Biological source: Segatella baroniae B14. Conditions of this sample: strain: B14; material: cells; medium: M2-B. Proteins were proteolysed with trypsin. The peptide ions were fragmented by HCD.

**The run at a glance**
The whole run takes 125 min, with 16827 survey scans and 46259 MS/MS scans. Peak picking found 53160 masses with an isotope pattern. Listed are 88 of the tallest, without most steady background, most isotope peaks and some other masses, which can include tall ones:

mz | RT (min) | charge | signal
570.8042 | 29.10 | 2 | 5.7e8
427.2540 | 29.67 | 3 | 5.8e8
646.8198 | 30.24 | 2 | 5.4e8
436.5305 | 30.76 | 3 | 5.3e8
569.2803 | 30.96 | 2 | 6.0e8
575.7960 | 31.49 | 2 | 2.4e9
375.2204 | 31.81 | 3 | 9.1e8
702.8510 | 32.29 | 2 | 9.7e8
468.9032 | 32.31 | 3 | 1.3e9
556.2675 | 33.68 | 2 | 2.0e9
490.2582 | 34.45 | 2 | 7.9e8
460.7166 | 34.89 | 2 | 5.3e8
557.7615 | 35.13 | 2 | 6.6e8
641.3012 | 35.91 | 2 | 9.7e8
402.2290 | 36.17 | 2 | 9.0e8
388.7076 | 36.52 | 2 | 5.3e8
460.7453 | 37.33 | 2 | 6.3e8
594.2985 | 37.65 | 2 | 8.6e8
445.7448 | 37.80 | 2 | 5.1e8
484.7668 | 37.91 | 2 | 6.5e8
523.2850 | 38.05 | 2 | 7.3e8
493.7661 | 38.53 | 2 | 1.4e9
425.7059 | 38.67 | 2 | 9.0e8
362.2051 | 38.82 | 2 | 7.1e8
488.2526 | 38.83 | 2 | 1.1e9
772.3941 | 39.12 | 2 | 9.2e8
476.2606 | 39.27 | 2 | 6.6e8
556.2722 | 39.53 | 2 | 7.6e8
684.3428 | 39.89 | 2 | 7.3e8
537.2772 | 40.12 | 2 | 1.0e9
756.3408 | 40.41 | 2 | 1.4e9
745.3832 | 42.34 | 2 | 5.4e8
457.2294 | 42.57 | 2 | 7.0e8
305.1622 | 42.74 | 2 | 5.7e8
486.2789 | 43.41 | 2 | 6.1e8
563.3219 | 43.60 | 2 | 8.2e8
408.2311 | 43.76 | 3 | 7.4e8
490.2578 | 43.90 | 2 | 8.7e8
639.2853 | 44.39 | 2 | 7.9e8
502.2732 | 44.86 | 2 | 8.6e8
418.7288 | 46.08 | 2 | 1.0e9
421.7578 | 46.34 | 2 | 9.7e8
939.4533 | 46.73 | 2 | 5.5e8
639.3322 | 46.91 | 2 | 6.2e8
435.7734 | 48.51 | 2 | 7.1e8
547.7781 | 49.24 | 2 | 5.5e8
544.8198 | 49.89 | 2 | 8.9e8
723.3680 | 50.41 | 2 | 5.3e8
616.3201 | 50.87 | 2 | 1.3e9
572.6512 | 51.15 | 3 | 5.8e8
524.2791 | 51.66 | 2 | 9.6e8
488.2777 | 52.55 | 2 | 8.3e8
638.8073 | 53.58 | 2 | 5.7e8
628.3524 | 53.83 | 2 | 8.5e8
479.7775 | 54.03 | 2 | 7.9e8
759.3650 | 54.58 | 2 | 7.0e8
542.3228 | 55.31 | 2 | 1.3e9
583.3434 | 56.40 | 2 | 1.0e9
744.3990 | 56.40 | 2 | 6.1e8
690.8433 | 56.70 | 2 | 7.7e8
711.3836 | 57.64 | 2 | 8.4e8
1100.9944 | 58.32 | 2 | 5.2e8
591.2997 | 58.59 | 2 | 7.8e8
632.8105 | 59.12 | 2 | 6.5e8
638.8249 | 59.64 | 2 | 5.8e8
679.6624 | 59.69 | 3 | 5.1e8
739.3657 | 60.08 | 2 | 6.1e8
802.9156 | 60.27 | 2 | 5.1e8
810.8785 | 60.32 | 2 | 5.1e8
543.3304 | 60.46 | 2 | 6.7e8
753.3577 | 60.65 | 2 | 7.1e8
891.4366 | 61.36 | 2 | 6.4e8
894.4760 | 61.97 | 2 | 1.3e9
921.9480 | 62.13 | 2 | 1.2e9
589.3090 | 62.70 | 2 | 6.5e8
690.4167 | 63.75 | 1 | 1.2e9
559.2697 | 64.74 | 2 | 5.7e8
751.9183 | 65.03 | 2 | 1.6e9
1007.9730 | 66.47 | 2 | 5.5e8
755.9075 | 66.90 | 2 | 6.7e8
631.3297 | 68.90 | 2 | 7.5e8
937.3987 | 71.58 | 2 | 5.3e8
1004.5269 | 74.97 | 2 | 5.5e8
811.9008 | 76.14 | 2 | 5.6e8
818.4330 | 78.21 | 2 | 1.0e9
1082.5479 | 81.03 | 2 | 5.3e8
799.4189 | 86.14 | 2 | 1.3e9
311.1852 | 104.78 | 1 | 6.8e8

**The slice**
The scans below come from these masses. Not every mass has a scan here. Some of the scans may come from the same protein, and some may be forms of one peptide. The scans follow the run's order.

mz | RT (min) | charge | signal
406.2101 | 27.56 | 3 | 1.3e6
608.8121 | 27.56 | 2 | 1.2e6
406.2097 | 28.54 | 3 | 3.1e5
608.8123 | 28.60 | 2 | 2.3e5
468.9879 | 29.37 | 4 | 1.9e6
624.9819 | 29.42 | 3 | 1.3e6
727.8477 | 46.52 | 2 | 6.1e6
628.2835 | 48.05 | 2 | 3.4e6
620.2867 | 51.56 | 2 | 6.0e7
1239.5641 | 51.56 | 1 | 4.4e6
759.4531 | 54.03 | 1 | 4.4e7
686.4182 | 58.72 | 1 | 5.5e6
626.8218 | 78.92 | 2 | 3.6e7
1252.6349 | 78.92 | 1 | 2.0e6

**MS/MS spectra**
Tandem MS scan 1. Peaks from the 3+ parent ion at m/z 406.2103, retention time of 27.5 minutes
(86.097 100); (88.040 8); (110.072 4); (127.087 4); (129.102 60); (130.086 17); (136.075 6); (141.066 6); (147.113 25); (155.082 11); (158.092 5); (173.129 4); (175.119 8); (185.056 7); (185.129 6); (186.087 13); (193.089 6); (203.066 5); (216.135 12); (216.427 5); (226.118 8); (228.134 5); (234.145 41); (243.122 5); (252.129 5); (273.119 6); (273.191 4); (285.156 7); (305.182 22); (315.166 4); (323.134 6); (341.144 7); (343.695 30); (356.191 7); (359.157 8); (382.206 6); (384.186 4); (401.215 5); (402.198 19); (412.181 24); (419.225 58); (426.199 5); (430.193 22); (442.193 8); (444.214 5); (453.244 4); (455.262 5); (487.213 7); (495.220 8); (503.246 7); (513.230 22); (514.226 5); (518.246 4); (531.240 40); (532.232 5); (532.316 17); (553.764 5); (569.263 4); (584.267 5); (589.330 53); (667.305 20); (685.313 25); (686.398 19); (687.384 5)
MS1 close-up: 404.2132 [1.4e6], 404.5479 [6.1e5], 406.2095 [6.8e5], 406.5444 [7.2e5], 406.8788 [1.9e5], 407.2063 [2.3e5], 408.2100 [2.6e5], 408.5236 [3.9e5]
Putative IDs:
* DDKATPGINASK	near certain
From: Exo-poly-alpha-D-galacturonosidase (PBR_0309, D8E084, Segatella baroniae)
Annotated peaks: imm L/I 86.097, a_1 88.040, PG-CO internal 127.087, y_1-H2O 129.102, y_1-NH3 130.086, y_1 147.113, PG internal 155.082, NA-CO internal 158.092, NA internal 186.087, a_2 203.066, y_2-H2O 216.135, IN internal 228.134, y_2 234.145, NAS internal 273.119, GIN internal 285.156, y_3 305.182, DKA internal 315.166, b_3-H2O 341.144, y_7++ 343.695, GINA internal 356.191, b_3 359.157, PGIN internal 382.206, y_4-H2O 401.215, y_4-NH3 402.198, b_4-H2O 412.181, y_4 419.225, b_4 430.193, PGINA internal 453.244, a_5 503.246, b_5-H2O 513.230, b_5 531.240, y_6 589.330, b_7-H2O 667.305, b_7 685.313

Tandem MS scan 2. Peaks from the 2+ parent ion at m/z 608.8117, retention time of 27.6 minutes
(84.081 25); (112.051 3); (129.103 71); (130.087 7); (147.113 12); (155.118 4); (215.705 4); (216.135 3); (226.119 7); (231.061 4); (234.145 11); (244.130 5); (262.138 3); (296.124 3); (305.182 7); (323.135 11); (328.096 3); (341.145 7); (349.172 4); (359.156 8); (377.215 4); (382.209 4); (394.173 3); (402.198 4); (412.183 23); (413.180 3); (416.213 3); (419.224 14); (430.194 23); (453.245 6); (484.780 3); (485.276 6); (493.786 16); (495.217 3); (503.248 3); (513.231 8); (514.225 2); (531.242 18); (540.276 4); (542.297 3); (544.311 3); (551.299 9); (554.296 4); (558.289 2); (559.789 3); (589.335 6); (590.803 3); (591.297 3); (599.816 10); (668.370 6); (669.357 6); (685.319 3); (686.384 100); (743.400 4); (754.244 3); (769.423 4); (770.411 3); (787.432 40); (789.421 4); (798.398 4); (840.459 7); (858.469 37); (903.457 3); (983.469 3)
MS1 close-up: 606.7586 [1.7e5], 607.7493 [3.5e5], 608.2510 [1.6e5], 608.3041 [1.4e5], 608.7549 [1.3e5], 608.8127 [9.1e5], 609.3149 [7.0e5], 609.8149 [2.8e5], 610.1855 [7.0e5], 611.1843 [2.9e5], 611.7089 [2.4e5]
The same neutral mass as scan 1, at another charge and at about the same time. Shared peaks include that scan's b_4, b_5, b_7, y_1, y_2, y_3, y_4 and y_6.
Putative IDs:
* DDKATPGINASK	near certain
From: Exo-poly-alpha-D-galacturonosidase (PBR_0309, D8E084, Segatella baroniae)
Annotated peaks: imm K-NH3 84.081, y_1-H2O 129.103, y_1-NH3 130.087, y_1 147.113, y_2-H2O 216.135, b_2 231.061, y_2 234.145, DK internal 244.130, y_3 305.182, b_3-H2O 341.145, b_3 359.156, PGIN internal 382.209, y_4-NH3 402.198, b_4-H2O 412.183, DKAT internal 416.213, y_4 419.224, b_4 430.194, PGINA internal 453.245, y_10-H2O++ 484.780, y_10-NH3++ 485.276, y_10++ 493.786, a_5 503.248, b_5-H2O 513.231, b_5 531.242, PGINAS internal 540.276, y_11-H2O++ 542.297, y_11++ 551.299, y_6 589.335, y_7-H2O 668.370, y_7-NH3 669.357, b_7 685.319, y_7 686.384, y_8-H2O 769.423, y_8-NH3 770.411, y_8 787.432, b_8 798.398, y_9-H2O 840.459, y_9 858.469

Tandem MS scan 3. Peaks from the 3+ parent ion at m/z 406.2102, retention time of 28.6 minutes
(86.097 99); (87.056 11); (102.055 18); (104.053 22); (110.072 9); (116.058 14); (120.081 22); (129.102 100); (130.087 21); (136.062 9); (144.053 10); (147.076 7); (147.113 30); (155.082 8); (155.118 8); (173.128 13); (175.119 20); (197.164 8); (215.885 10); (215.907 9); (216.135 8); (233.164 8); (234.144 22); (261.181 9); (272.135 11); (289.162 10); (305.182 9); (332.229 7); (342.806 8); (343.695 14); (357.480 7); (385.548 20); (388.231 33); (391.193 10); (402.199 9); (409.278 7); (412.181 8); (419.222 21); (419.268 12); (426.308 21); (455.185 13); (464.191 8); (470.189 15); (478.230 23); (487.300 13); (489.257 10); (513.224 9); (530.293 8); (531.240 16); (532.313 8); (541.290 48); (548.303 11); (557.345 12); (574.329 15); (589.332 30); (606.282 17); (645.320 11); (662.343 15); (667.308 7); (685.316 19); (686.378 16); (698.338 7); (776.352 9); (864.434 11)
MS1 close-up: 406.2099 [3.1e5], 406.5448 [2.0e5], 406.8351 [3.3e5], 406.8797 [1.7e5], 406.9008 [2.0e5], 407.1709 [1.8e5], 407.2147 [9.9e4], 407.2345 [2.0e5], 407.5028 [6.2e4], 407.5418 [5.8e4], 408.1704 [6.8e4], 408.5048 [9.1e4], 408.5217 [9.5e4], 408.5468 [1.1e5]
Same neutral mass as scan 2, at another charge. Shared peaks include scan 2's b_5, b_7, y_1, y_2, y_3, y_4, y_6 and y_7.
Putative IDs:
* DDKATPGINASK	near certain
From: Exo-poly-alpha-D-galacturonosidase (PBR_0309, D8E084, Segatella baroniae)
Annotated peaks: imm L/I 86.097, imm N 87.056, y_1-H2O 129.102, y_1-NH3 130.087, y_1 147.113, y_2-H2O 216.135, y_2 234.144, y_3 305.182, y_7++ 343.695, b_8-NH3++ 391.193, y_4-NH3 402.199, b_4-H2O 412.181, y_4 419.222, b_5-H2O 513.224, b_5 531.240, y_5 532.313, y_6 589.332, b_7-H2O 667.308, b_7 685.316, y_7 686.378
Probable second peptide in the scan: KILAMNESGKK (3+, m/z 406.90): y_3 332.229, b_4 426.308, y_5 548.303, b_5 557.345, y_6 662.343

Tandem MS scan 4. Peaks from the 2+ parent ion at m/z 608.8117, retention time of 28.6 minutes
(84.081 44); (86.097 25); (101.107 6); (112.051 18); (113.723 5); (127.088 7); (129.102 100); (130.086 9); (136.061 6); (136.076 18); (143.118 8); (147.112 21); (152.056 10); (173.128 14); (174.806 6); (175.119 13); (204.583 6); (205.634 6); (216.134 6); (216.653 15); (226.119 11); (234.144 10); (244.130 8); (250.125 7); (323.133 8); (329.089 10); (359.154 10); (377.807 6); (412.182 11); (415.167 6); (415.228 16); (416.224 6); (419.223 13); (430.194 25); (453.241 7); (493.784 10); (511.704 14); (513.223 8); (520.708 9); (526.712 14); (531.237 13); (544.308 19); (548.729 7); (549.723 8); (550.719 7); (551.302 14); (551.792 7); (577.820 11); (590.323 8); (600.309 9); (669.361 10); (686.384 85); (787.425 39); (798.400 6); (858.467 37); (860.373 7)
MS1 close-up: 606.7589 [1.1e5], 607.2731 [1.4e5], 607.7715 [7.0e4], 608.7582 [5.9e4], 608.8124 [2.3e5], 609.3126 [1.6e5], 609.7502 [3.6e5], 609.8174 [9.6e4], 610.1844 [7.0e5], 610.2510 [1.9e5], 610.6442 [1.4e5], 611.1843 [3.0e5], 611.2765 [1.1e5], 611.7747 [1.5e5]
The same precursor as scan 2. Recurring here: that scan's y_1, y_2, y_4, y_7, y_8, y_9, y_10++ and y_11++.
Putative IDs:
* DDKATPGINASK	near certain
From: Exo-poly-alpha-D-galacturonosidase (PBR_0309, D8E084, Segatella baroniae)
Annotated peaks: imm K-NH3 84.081, imm L/I 86.097, imm K 101.107, y_1-H2O 129.102, y_1-NH3 130.086, y_1 147.112, y_2-H2O 216.134, y_2 234.144, DK internal 244.130, b_3 359.154, b_4-H2O 412.182, y_4 419.223, b_4 430.194, PGINA internal 453.241, y_10++ 493.784, b_5-H2O 513.223, b_5 531.237, y_11++ 551.302, precursor-NH3++ 600.309, y_7-NH3 669.361, y_7 686.384, y_8 787.425, b_8 798.400, y_9 858.467

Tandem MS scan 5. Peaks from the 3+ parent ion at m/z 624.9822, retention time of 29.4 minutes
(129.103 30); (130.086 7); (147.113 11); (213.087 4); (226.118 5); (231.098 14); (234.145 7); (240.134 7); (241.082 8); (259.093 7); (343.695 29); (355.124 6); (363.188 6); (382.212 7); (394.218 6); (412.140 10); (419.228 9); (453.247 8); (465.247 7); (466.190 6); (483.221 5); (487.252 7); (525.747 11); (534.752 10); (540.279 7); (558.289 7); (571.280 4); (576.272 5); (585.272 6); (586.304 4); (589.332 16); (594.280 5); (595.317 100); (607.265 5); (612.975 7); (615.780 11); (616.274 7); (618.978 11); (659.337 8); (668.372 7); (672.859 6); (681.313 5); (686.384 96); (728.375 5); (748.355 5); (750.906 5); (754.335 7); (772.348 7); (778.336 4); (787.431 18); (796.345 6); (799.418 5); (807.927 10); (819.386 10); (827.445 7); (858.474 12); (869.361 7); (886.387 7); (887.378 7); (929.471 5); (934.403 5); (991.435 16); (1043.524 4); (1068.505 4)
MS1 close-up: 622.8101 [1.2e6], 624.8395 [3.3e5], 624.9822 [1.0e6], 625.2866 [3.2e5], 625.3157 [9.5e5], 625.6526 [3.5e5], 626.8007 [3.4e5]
Relative to scan 1, the neutral mass is about 656.32 Da heavier. The peaks in common include scan 1's y_1, y_2, y_4, y_6 and y_7++.
Putative IDs:
* EENGVKDDKATPGINASK	near certain
From: Exo-poly-alpha-D-galacturonosidase (PBR_0309, D8E084, Segatella baroniae)
Annotated peaks: y_1-H2O 129.103, y_1-NH3 130.086, y_1 147.113, a_2 231.098, y_2 234.145, b_2-H2O 241.082, b_2 259.093, y_7++ 343.695, b_3-H2O 355.124, y_8++ 394.218, y_4 419.228, PGINA internal 453.247, KDDK internal 487.252, b_10-H2O++ 534.752, PGINAS internal 540.279, b_11-H2O++ 585.272, y_6 589.332, b_11++ 594.280, precursor-H2O+++ 618.978, y_7-H2O 668.372, y_13++ 672.859, y_7 686.384, y_15++ 750.906, b_7-H2O 754.335, b_7 772.348, y_8 787.431, y_16-NH3++ 799.418, y_16++ 807.927, y_9 858.474, b_8-H2O 869.361, b_8 887.378, b_10-H2O 1068.505

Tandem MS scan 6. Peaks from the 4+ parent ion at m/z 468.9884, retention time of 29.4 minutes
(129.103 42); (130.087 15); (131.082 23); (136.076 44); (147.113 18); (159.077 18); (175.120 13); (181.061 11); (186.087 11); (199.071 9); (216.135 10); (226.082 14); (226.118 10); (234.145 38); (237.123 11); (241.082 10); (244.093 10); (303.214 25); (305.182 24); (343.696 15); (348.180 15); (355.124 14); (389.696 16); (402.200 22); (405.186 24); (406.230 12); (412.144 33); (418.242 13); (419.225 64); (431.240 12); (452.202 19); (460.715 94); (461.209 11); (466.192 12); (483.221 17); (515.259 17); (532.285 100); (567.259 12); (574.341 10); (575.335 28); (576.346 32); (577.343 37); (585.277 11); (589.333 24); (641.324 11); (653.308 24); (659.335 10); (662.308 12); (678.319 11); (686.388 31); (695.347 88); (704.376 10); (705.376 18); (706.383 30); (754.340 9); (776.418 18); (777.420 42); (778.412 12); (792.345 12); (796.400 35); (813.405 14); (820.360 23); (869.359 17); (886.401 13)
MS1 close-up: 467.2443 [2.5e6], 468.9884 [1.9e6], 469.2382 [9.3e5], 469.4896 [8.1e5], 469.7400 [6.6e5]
Same neutral mass as scan 5, in a different charge state and at about the same time. Shared peaks include scan 5's y_1, y_2, y_4, y_6, y_7 and y_7++.
Putative IDs:
* EENGVKDDKATPGINASK	very likely
From: Exo-poly-alpha-D-galacturonosidase (PBR_0309, D8E084, Segatella baroniae)
Annotated peaks: y_1-H2O 129.103, y_1-NH3 130.087, y_1 147.113, y_2-H2O 216.135, y_2 234.145, b_2-H2O 241.082, y_3 305.182, y_7++ 343.696, b_3-H2O 355.124, y_4-NH3 402.200, b_4-H2O 412.144, y_4 419.225, b_11-H2O++ 585.277, y_6 589.333, b_13-H2O++ 662.308, y_7 686.388, b_7-H2O 754.340, b_8-H2O 869.359

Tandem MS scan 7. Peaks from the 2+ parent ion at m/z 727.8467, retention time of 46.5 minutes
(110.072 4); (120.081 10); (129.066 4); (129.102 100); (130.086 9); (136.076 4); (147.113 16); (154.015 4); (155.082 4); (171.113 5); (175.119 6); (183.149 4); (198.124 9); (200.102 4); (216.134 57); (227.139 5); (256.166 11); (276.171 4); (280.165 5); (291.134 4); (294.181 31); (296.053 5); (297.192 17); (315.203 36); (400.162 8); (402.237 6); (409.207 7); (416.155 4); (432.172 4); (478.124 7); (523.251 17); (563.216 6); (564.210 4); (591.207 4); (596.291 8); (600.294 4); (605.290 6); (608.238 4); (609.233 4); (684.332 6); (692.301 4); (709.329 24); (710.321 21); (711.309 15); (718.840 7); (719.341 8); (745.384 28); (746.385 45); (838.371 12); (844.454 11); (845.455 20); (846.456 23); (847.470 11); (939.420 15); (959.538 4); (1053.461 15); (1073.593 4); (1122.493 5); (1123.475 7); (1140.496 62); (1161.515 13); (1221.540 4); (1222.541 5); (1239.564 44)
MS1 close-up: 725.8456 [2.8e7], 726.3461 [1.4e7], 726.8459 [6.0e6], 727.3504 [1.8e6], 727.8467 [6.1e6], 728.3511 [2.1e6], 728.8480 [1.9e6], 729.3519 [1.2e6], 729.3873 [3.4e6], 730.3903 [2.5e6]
Putative IDs:
* SKVSNTEWNDFK	near certain
From: Exo-poly-alpha-D-galacturonosidase (PBR_0309, D8E084, Segatella baroniae)
Annotated peaks: imm F 120.081, y_1-H2O 129.102, y_1-NH3 130.086, y_1 147.113, b_2-H2O 198.124, b_2 216.134, y_2-H2O 276.171, y_2 294.181, b_3-H2O 297.192, b_3 315.203, b_4 402.237, y_3 409.207, WND internal 416.155, SNTE internal 432.172, y_4 523.251, b_6-NH3 600.294, y_11++ 684.332, y_5-NH3 692.301, y_5 709.329, precursor-H2O++ 718.840, precursor-NH3++ 719.341, y_6 838.371, y_7 939.420, y_8 1053.461, y_9-H2O 1122.493, y_9-NH3 1123.475, y_9 1140.496, b_10 1161.515, y_10-NH3 1222.541, y_10 1239.564

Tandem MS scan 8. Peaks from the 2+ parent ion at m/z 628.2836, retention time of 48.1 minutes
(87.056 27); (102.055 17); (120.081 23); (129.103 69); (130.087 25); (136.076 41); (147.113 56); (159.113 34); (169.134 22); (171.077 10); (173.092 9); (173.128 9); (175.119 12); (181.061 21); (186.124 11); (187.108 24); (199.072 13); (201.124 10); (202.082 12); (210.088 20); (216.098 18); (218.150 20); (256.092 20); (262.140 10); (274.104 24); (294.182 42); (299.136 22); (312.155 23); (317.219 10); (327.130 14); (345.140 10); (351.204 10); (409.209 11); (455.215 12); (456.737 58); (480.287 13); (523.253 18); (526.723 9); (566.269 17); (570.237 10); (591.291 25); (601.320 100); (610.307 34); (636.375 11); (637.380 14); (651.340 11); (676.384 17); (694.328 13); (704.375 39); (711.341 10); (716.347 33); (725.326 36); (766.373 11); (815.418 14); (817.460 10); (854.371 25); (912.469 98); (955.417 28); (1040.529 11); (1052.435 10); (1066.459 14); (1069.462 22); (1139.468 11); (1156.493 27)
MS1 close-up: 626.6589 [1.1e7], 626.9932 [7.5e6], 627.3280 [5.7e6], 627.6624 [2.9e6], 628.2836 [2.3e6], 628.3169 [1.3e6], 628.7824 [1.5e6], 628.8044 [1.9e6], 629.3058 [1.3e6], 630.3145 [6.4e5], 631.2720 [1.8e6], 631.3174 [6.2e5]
Against scan 7, this peptide measures about 199.13 Da lighter. Shared peaks include scan 7's y_1, y_2, y_3 and y_4.
Putative IDs:
* VSNTEW[+15.9949]NDFK	very likely
From: Exo-poly-alpha-D-galacturonosidase (PBR_0309, D8E084, Segatella baroniae)
Annotated peaks: imm N 87.056, imm E 102.055, imm F 120.081, y_1-H2O 129.103, y_1-NH3 130.087, y_1 147.113, a_2 159.113, b_2 187.108, y_2 294.182, NTE-H2O internal 327.130, NTE internal 345.140, y_3 409.209, y_4 523.253, y_8-NH3++ 526.723, y_9-NH3++ 570.237, y_5 725.326, y_6 854.371, y_7 955.417, y_8-NH3 1052.435, y_8 1069.462, y_9-NH3 1139.468, y_9 1156.493

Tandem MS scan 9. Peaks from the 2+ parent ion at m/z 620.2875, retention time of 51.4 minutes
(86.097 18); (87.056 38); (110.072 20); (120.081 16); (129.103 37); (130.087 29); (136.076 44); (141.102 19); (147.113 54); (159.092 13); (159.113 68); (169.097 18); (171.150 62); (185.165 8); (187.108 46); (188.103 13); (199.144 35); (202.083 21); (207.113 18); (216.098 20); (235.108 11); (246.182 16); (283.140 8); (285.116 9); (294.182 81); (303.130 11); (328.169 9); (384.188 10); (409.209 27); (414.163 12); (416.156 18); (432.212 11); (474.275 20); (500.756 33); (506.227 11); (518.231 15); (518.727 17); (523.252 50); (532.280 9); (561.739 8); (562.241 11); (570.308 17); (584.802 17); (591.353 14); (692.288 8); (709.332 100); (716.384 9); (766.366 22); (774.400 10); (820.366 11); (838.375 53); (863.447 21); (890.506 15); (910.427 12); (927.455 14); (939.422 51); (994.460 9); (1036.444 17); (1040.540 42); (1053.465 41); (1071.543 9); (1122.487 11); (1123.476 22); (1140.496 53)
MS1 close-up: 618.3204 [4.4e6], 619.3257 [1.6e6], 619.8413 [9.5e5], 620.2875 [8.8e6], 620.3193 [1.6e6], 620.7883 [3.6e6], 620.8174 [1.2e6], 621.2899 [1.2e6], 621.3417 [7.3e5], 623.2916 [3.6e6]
Relative to scan 8, this peptide measures about 15.99 Da lighter. Shared peaks include scan 8's b_2, y_1, y_2, y_3 and y_4. Moved by the same mass: scan 8's y_5 to 709.332, y_6 to 838.375, y_7 to 939.422, y_8 to 1053.465, y_9 to 1140.496.
Putative IDs:
* VSNTEWNDFK	near certain
From: Exo-poly-alpha-D-galacturonosidase (PBR_0309, D8E084, Segatella baroniae)
Annotated peaks: imm N 87.056, imm F 120.081, y_1-H2O 129.103, y_1-NH3 130.087, y_1 147.113, imm W 159.092, a_2 159.113, b_2-H2O 169.097, b_2 187.108, NT-CO internal 188.103, SN internal 202.083, NT internal 216.098, b_3-H2O 283.140, y_2 294.182, SNT internal 303.130, b_4-H2O 384.188, y_3 409.209, WND internal 416.156, y_4-NH3 506.227, y_8-H2O++ 518.231, y_8-NH3++ 518.727, y_4 523.252, y_9-NH3++ 562.241, y_5 709.332, y_6-H2O 820.366, y_6 838.375, y_7 939.422, y_8-NH3 1036.444, y_8 1053.465, y_9-H2O 1122.487, y_9-NH3 1123.476, y_9 1140.496

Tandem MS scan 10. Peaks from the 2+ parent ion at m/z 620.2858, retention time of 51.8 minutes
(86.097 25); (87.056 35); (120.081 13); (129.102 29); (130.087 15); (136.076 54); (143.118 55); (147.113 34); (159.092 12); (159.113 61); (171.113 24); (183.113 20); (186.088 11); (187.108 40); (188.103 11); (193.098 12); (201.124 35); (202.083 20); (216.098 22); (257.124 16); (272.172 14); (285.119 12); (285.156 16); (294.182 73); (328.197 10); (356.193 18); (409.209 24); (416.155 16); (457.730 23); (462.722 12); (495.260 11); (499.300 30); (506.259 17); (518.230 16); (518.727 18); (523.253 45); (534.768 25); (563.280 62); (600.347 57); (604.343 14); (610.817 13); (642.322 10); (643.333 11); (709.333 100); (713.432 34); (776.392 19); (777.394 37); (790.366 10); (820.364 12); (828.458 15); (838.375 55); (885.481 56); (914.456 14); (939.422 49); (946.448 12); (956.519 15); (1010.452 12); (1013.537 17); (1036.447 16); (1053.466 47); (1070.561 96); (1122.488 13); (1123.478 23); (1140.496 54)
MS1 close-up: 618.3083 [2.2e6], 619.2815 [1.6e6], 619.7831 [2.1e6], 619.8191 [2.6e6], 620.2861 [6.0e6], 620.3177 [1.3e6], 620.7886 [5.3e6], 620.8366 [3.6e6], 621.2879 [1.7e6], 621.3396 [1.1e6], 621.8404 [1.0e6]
Same precursor as scan 9 and at about the same time. Recurring here: scan 9's y_2, y_3, y_4, y_5, y_6, y_7, y_8 and y_9.
Putative IDs:
* VSNTEWNDFK	near certain
From: Exo-poly-alpha-D-galacturonosidase (PBR_0309, D8E084, Segatella baroniae)
Annotated peaks: imm N 87.056, imm F 120.081, y_1-H2O 129.102, y_1-NH3 130.087, y_1 147.113, imm W 159.092, a_2 159.113, b_2 187.108, NT-CO internal 188.103, SN internal 202.083, NT internal 216.098, y_2 294.182, y_3 409.209, WND internal 416.155, y_8-H2O++ 518.230, y_8-NH3++ 518.727, y_4 523.253, y_5 709.333, y_6-H2O 820.364, y_6 838.375, y_7 939.422, y_8-NH3 1036.447, y_8 1053.466, y_9-H2O 1122.488, y_9-NH3 1123.478, y_9 1140.496
Probable second peptide in the scan: AVGGAGDITGGLPR (2+, m/z 620.84): b_2 171.113, y_2 272.172, b_4 285.156, b_5 356.193, y_5 499.300, y_6 600.347, y_7 713.432, y_8 828.458, y_9 885.481, y_10 956.519, y_11 1013.537, y_12 1070.561

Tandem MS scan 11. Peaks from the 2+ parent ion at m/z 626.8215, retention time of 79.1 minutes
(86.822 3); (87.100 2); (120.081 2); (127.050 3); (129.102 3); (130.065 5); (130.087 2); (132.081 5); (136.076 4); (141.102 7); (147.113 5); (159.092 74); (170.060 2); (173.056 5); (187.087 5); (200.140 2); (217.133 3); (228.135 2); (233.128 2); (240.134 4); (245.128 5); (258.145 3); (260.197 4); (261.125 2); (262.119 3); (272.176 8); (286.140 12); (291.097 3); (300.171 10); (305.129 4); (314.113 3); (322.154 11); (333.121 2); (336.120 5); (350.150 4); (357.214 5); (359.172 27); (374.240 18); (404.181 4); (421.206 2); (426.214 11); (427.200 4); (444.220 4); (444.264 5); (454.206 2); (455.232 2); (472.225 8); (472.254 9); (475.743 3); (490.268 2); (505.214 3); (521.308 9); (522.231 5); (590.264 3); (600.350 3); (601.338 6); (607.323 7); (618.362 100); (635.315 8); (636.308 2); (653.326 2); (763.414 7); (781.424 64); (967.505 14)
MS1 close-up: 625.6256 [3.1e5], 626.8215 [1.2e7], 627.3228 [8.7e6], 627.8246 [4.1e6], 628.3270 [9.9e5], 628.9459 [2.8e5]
Putative IDs:
* GDLWYPFNLK	near certain
From: Exo-poly-alpha-D-galacturonosidase (PBR_0309, D8E084, Segatella baroniae)
Annotated peaks: imm F 120.081, y_1-H2O 129.102, y_1-NH3 130.087, imm Y 136.076, y_1 147.113, imm W 159.092, b_2 173.056, NL-CO internal 200.140, PF-CO internal 217.133, NL internal 228.135, YP-CO internal 233.128, PF internal 245.128, a_3 258.145, y_2 260.197, YP internal 261.125, FN internal 262.119, LW-CO internal 272.176, b_3 286.140, LW internal 300.171, WY-CO internal 322.154, WY internal 350.150, y_3-NH3 357.214, PFN internal 359.172, y_3 374.240, b_4-H2O 454.206, PFNL internal 472.254, y_7-NH3++ 475.743, y_4 521.308, YPFN internal 522.231, y_5-NH3 601.338, y_5 618.362, y_6 781.424, y_7 967.505

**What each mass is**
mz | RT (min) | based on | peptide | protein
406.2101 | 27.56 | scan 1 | DDKATPGINASK | Exo-poly-alpha-D-galacturonosidase (D8E084)
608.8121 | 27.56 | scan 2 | DDKATPGINASK | Exo-poly-alpha-D-galacturonosidase (D8E084)
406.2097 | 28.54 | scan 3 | DDKATPGINASK | Exo-poly-alpha-D-galacturonosidase (D8E084)
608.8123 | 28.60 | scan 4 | DDKATPGINASK | Exo-poly-alpha-D-galacturonosidase (D8E084)
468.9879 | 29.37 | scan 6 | EENGVKDDKATPGINASK | Exo-poly-alpha-D-galacturonosidase (D8E084)
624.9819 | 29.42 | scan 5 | EENGVKDDKATPGINASK | Exo-poly-alpha-D-galacturonosidase (D8E084)
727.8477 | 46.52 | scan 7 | SKVSNTEWNDFK | Exo-poly-alpha-D-galacturonosidase (D8E084)
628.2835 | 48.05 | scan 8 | VSNTEW[+15.9949]NDFK | Exo-poly-alpha-D-galacturonosidase (D8E084)
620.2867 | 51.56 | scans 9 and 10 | VSNTEWNDFK | Exo-poly-alpha-D-galacturonosidase (D8E084)
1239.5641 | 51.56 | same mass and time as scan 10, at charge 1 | VSNTEWNDFK | Exo-poly-alpha-D-galacturonosidase (D8E084)
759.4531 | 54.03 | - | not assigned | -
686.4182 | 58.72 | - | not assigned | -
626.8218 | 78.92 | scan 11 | GDLWYPFNLK | Exo-poly-alpha-D-galacturonosidase (D8E084)
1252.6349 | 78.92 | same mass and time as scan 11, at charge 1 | GDLWYPFNLK | Exo-poly-alpha-D-galacturonosidase (D8E084)

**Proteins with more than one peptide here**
- Scans 1, 2, 3, 4, 5, 6, 7, 8, 9, 10 and 11: 5 peptides of Exo-poly-alpha-D-galacturonosidase (PBR_0309, D8E084, Segatella baroniae). These scans cover residues 121-138, 163-174 and 184-193 of its 466 residues.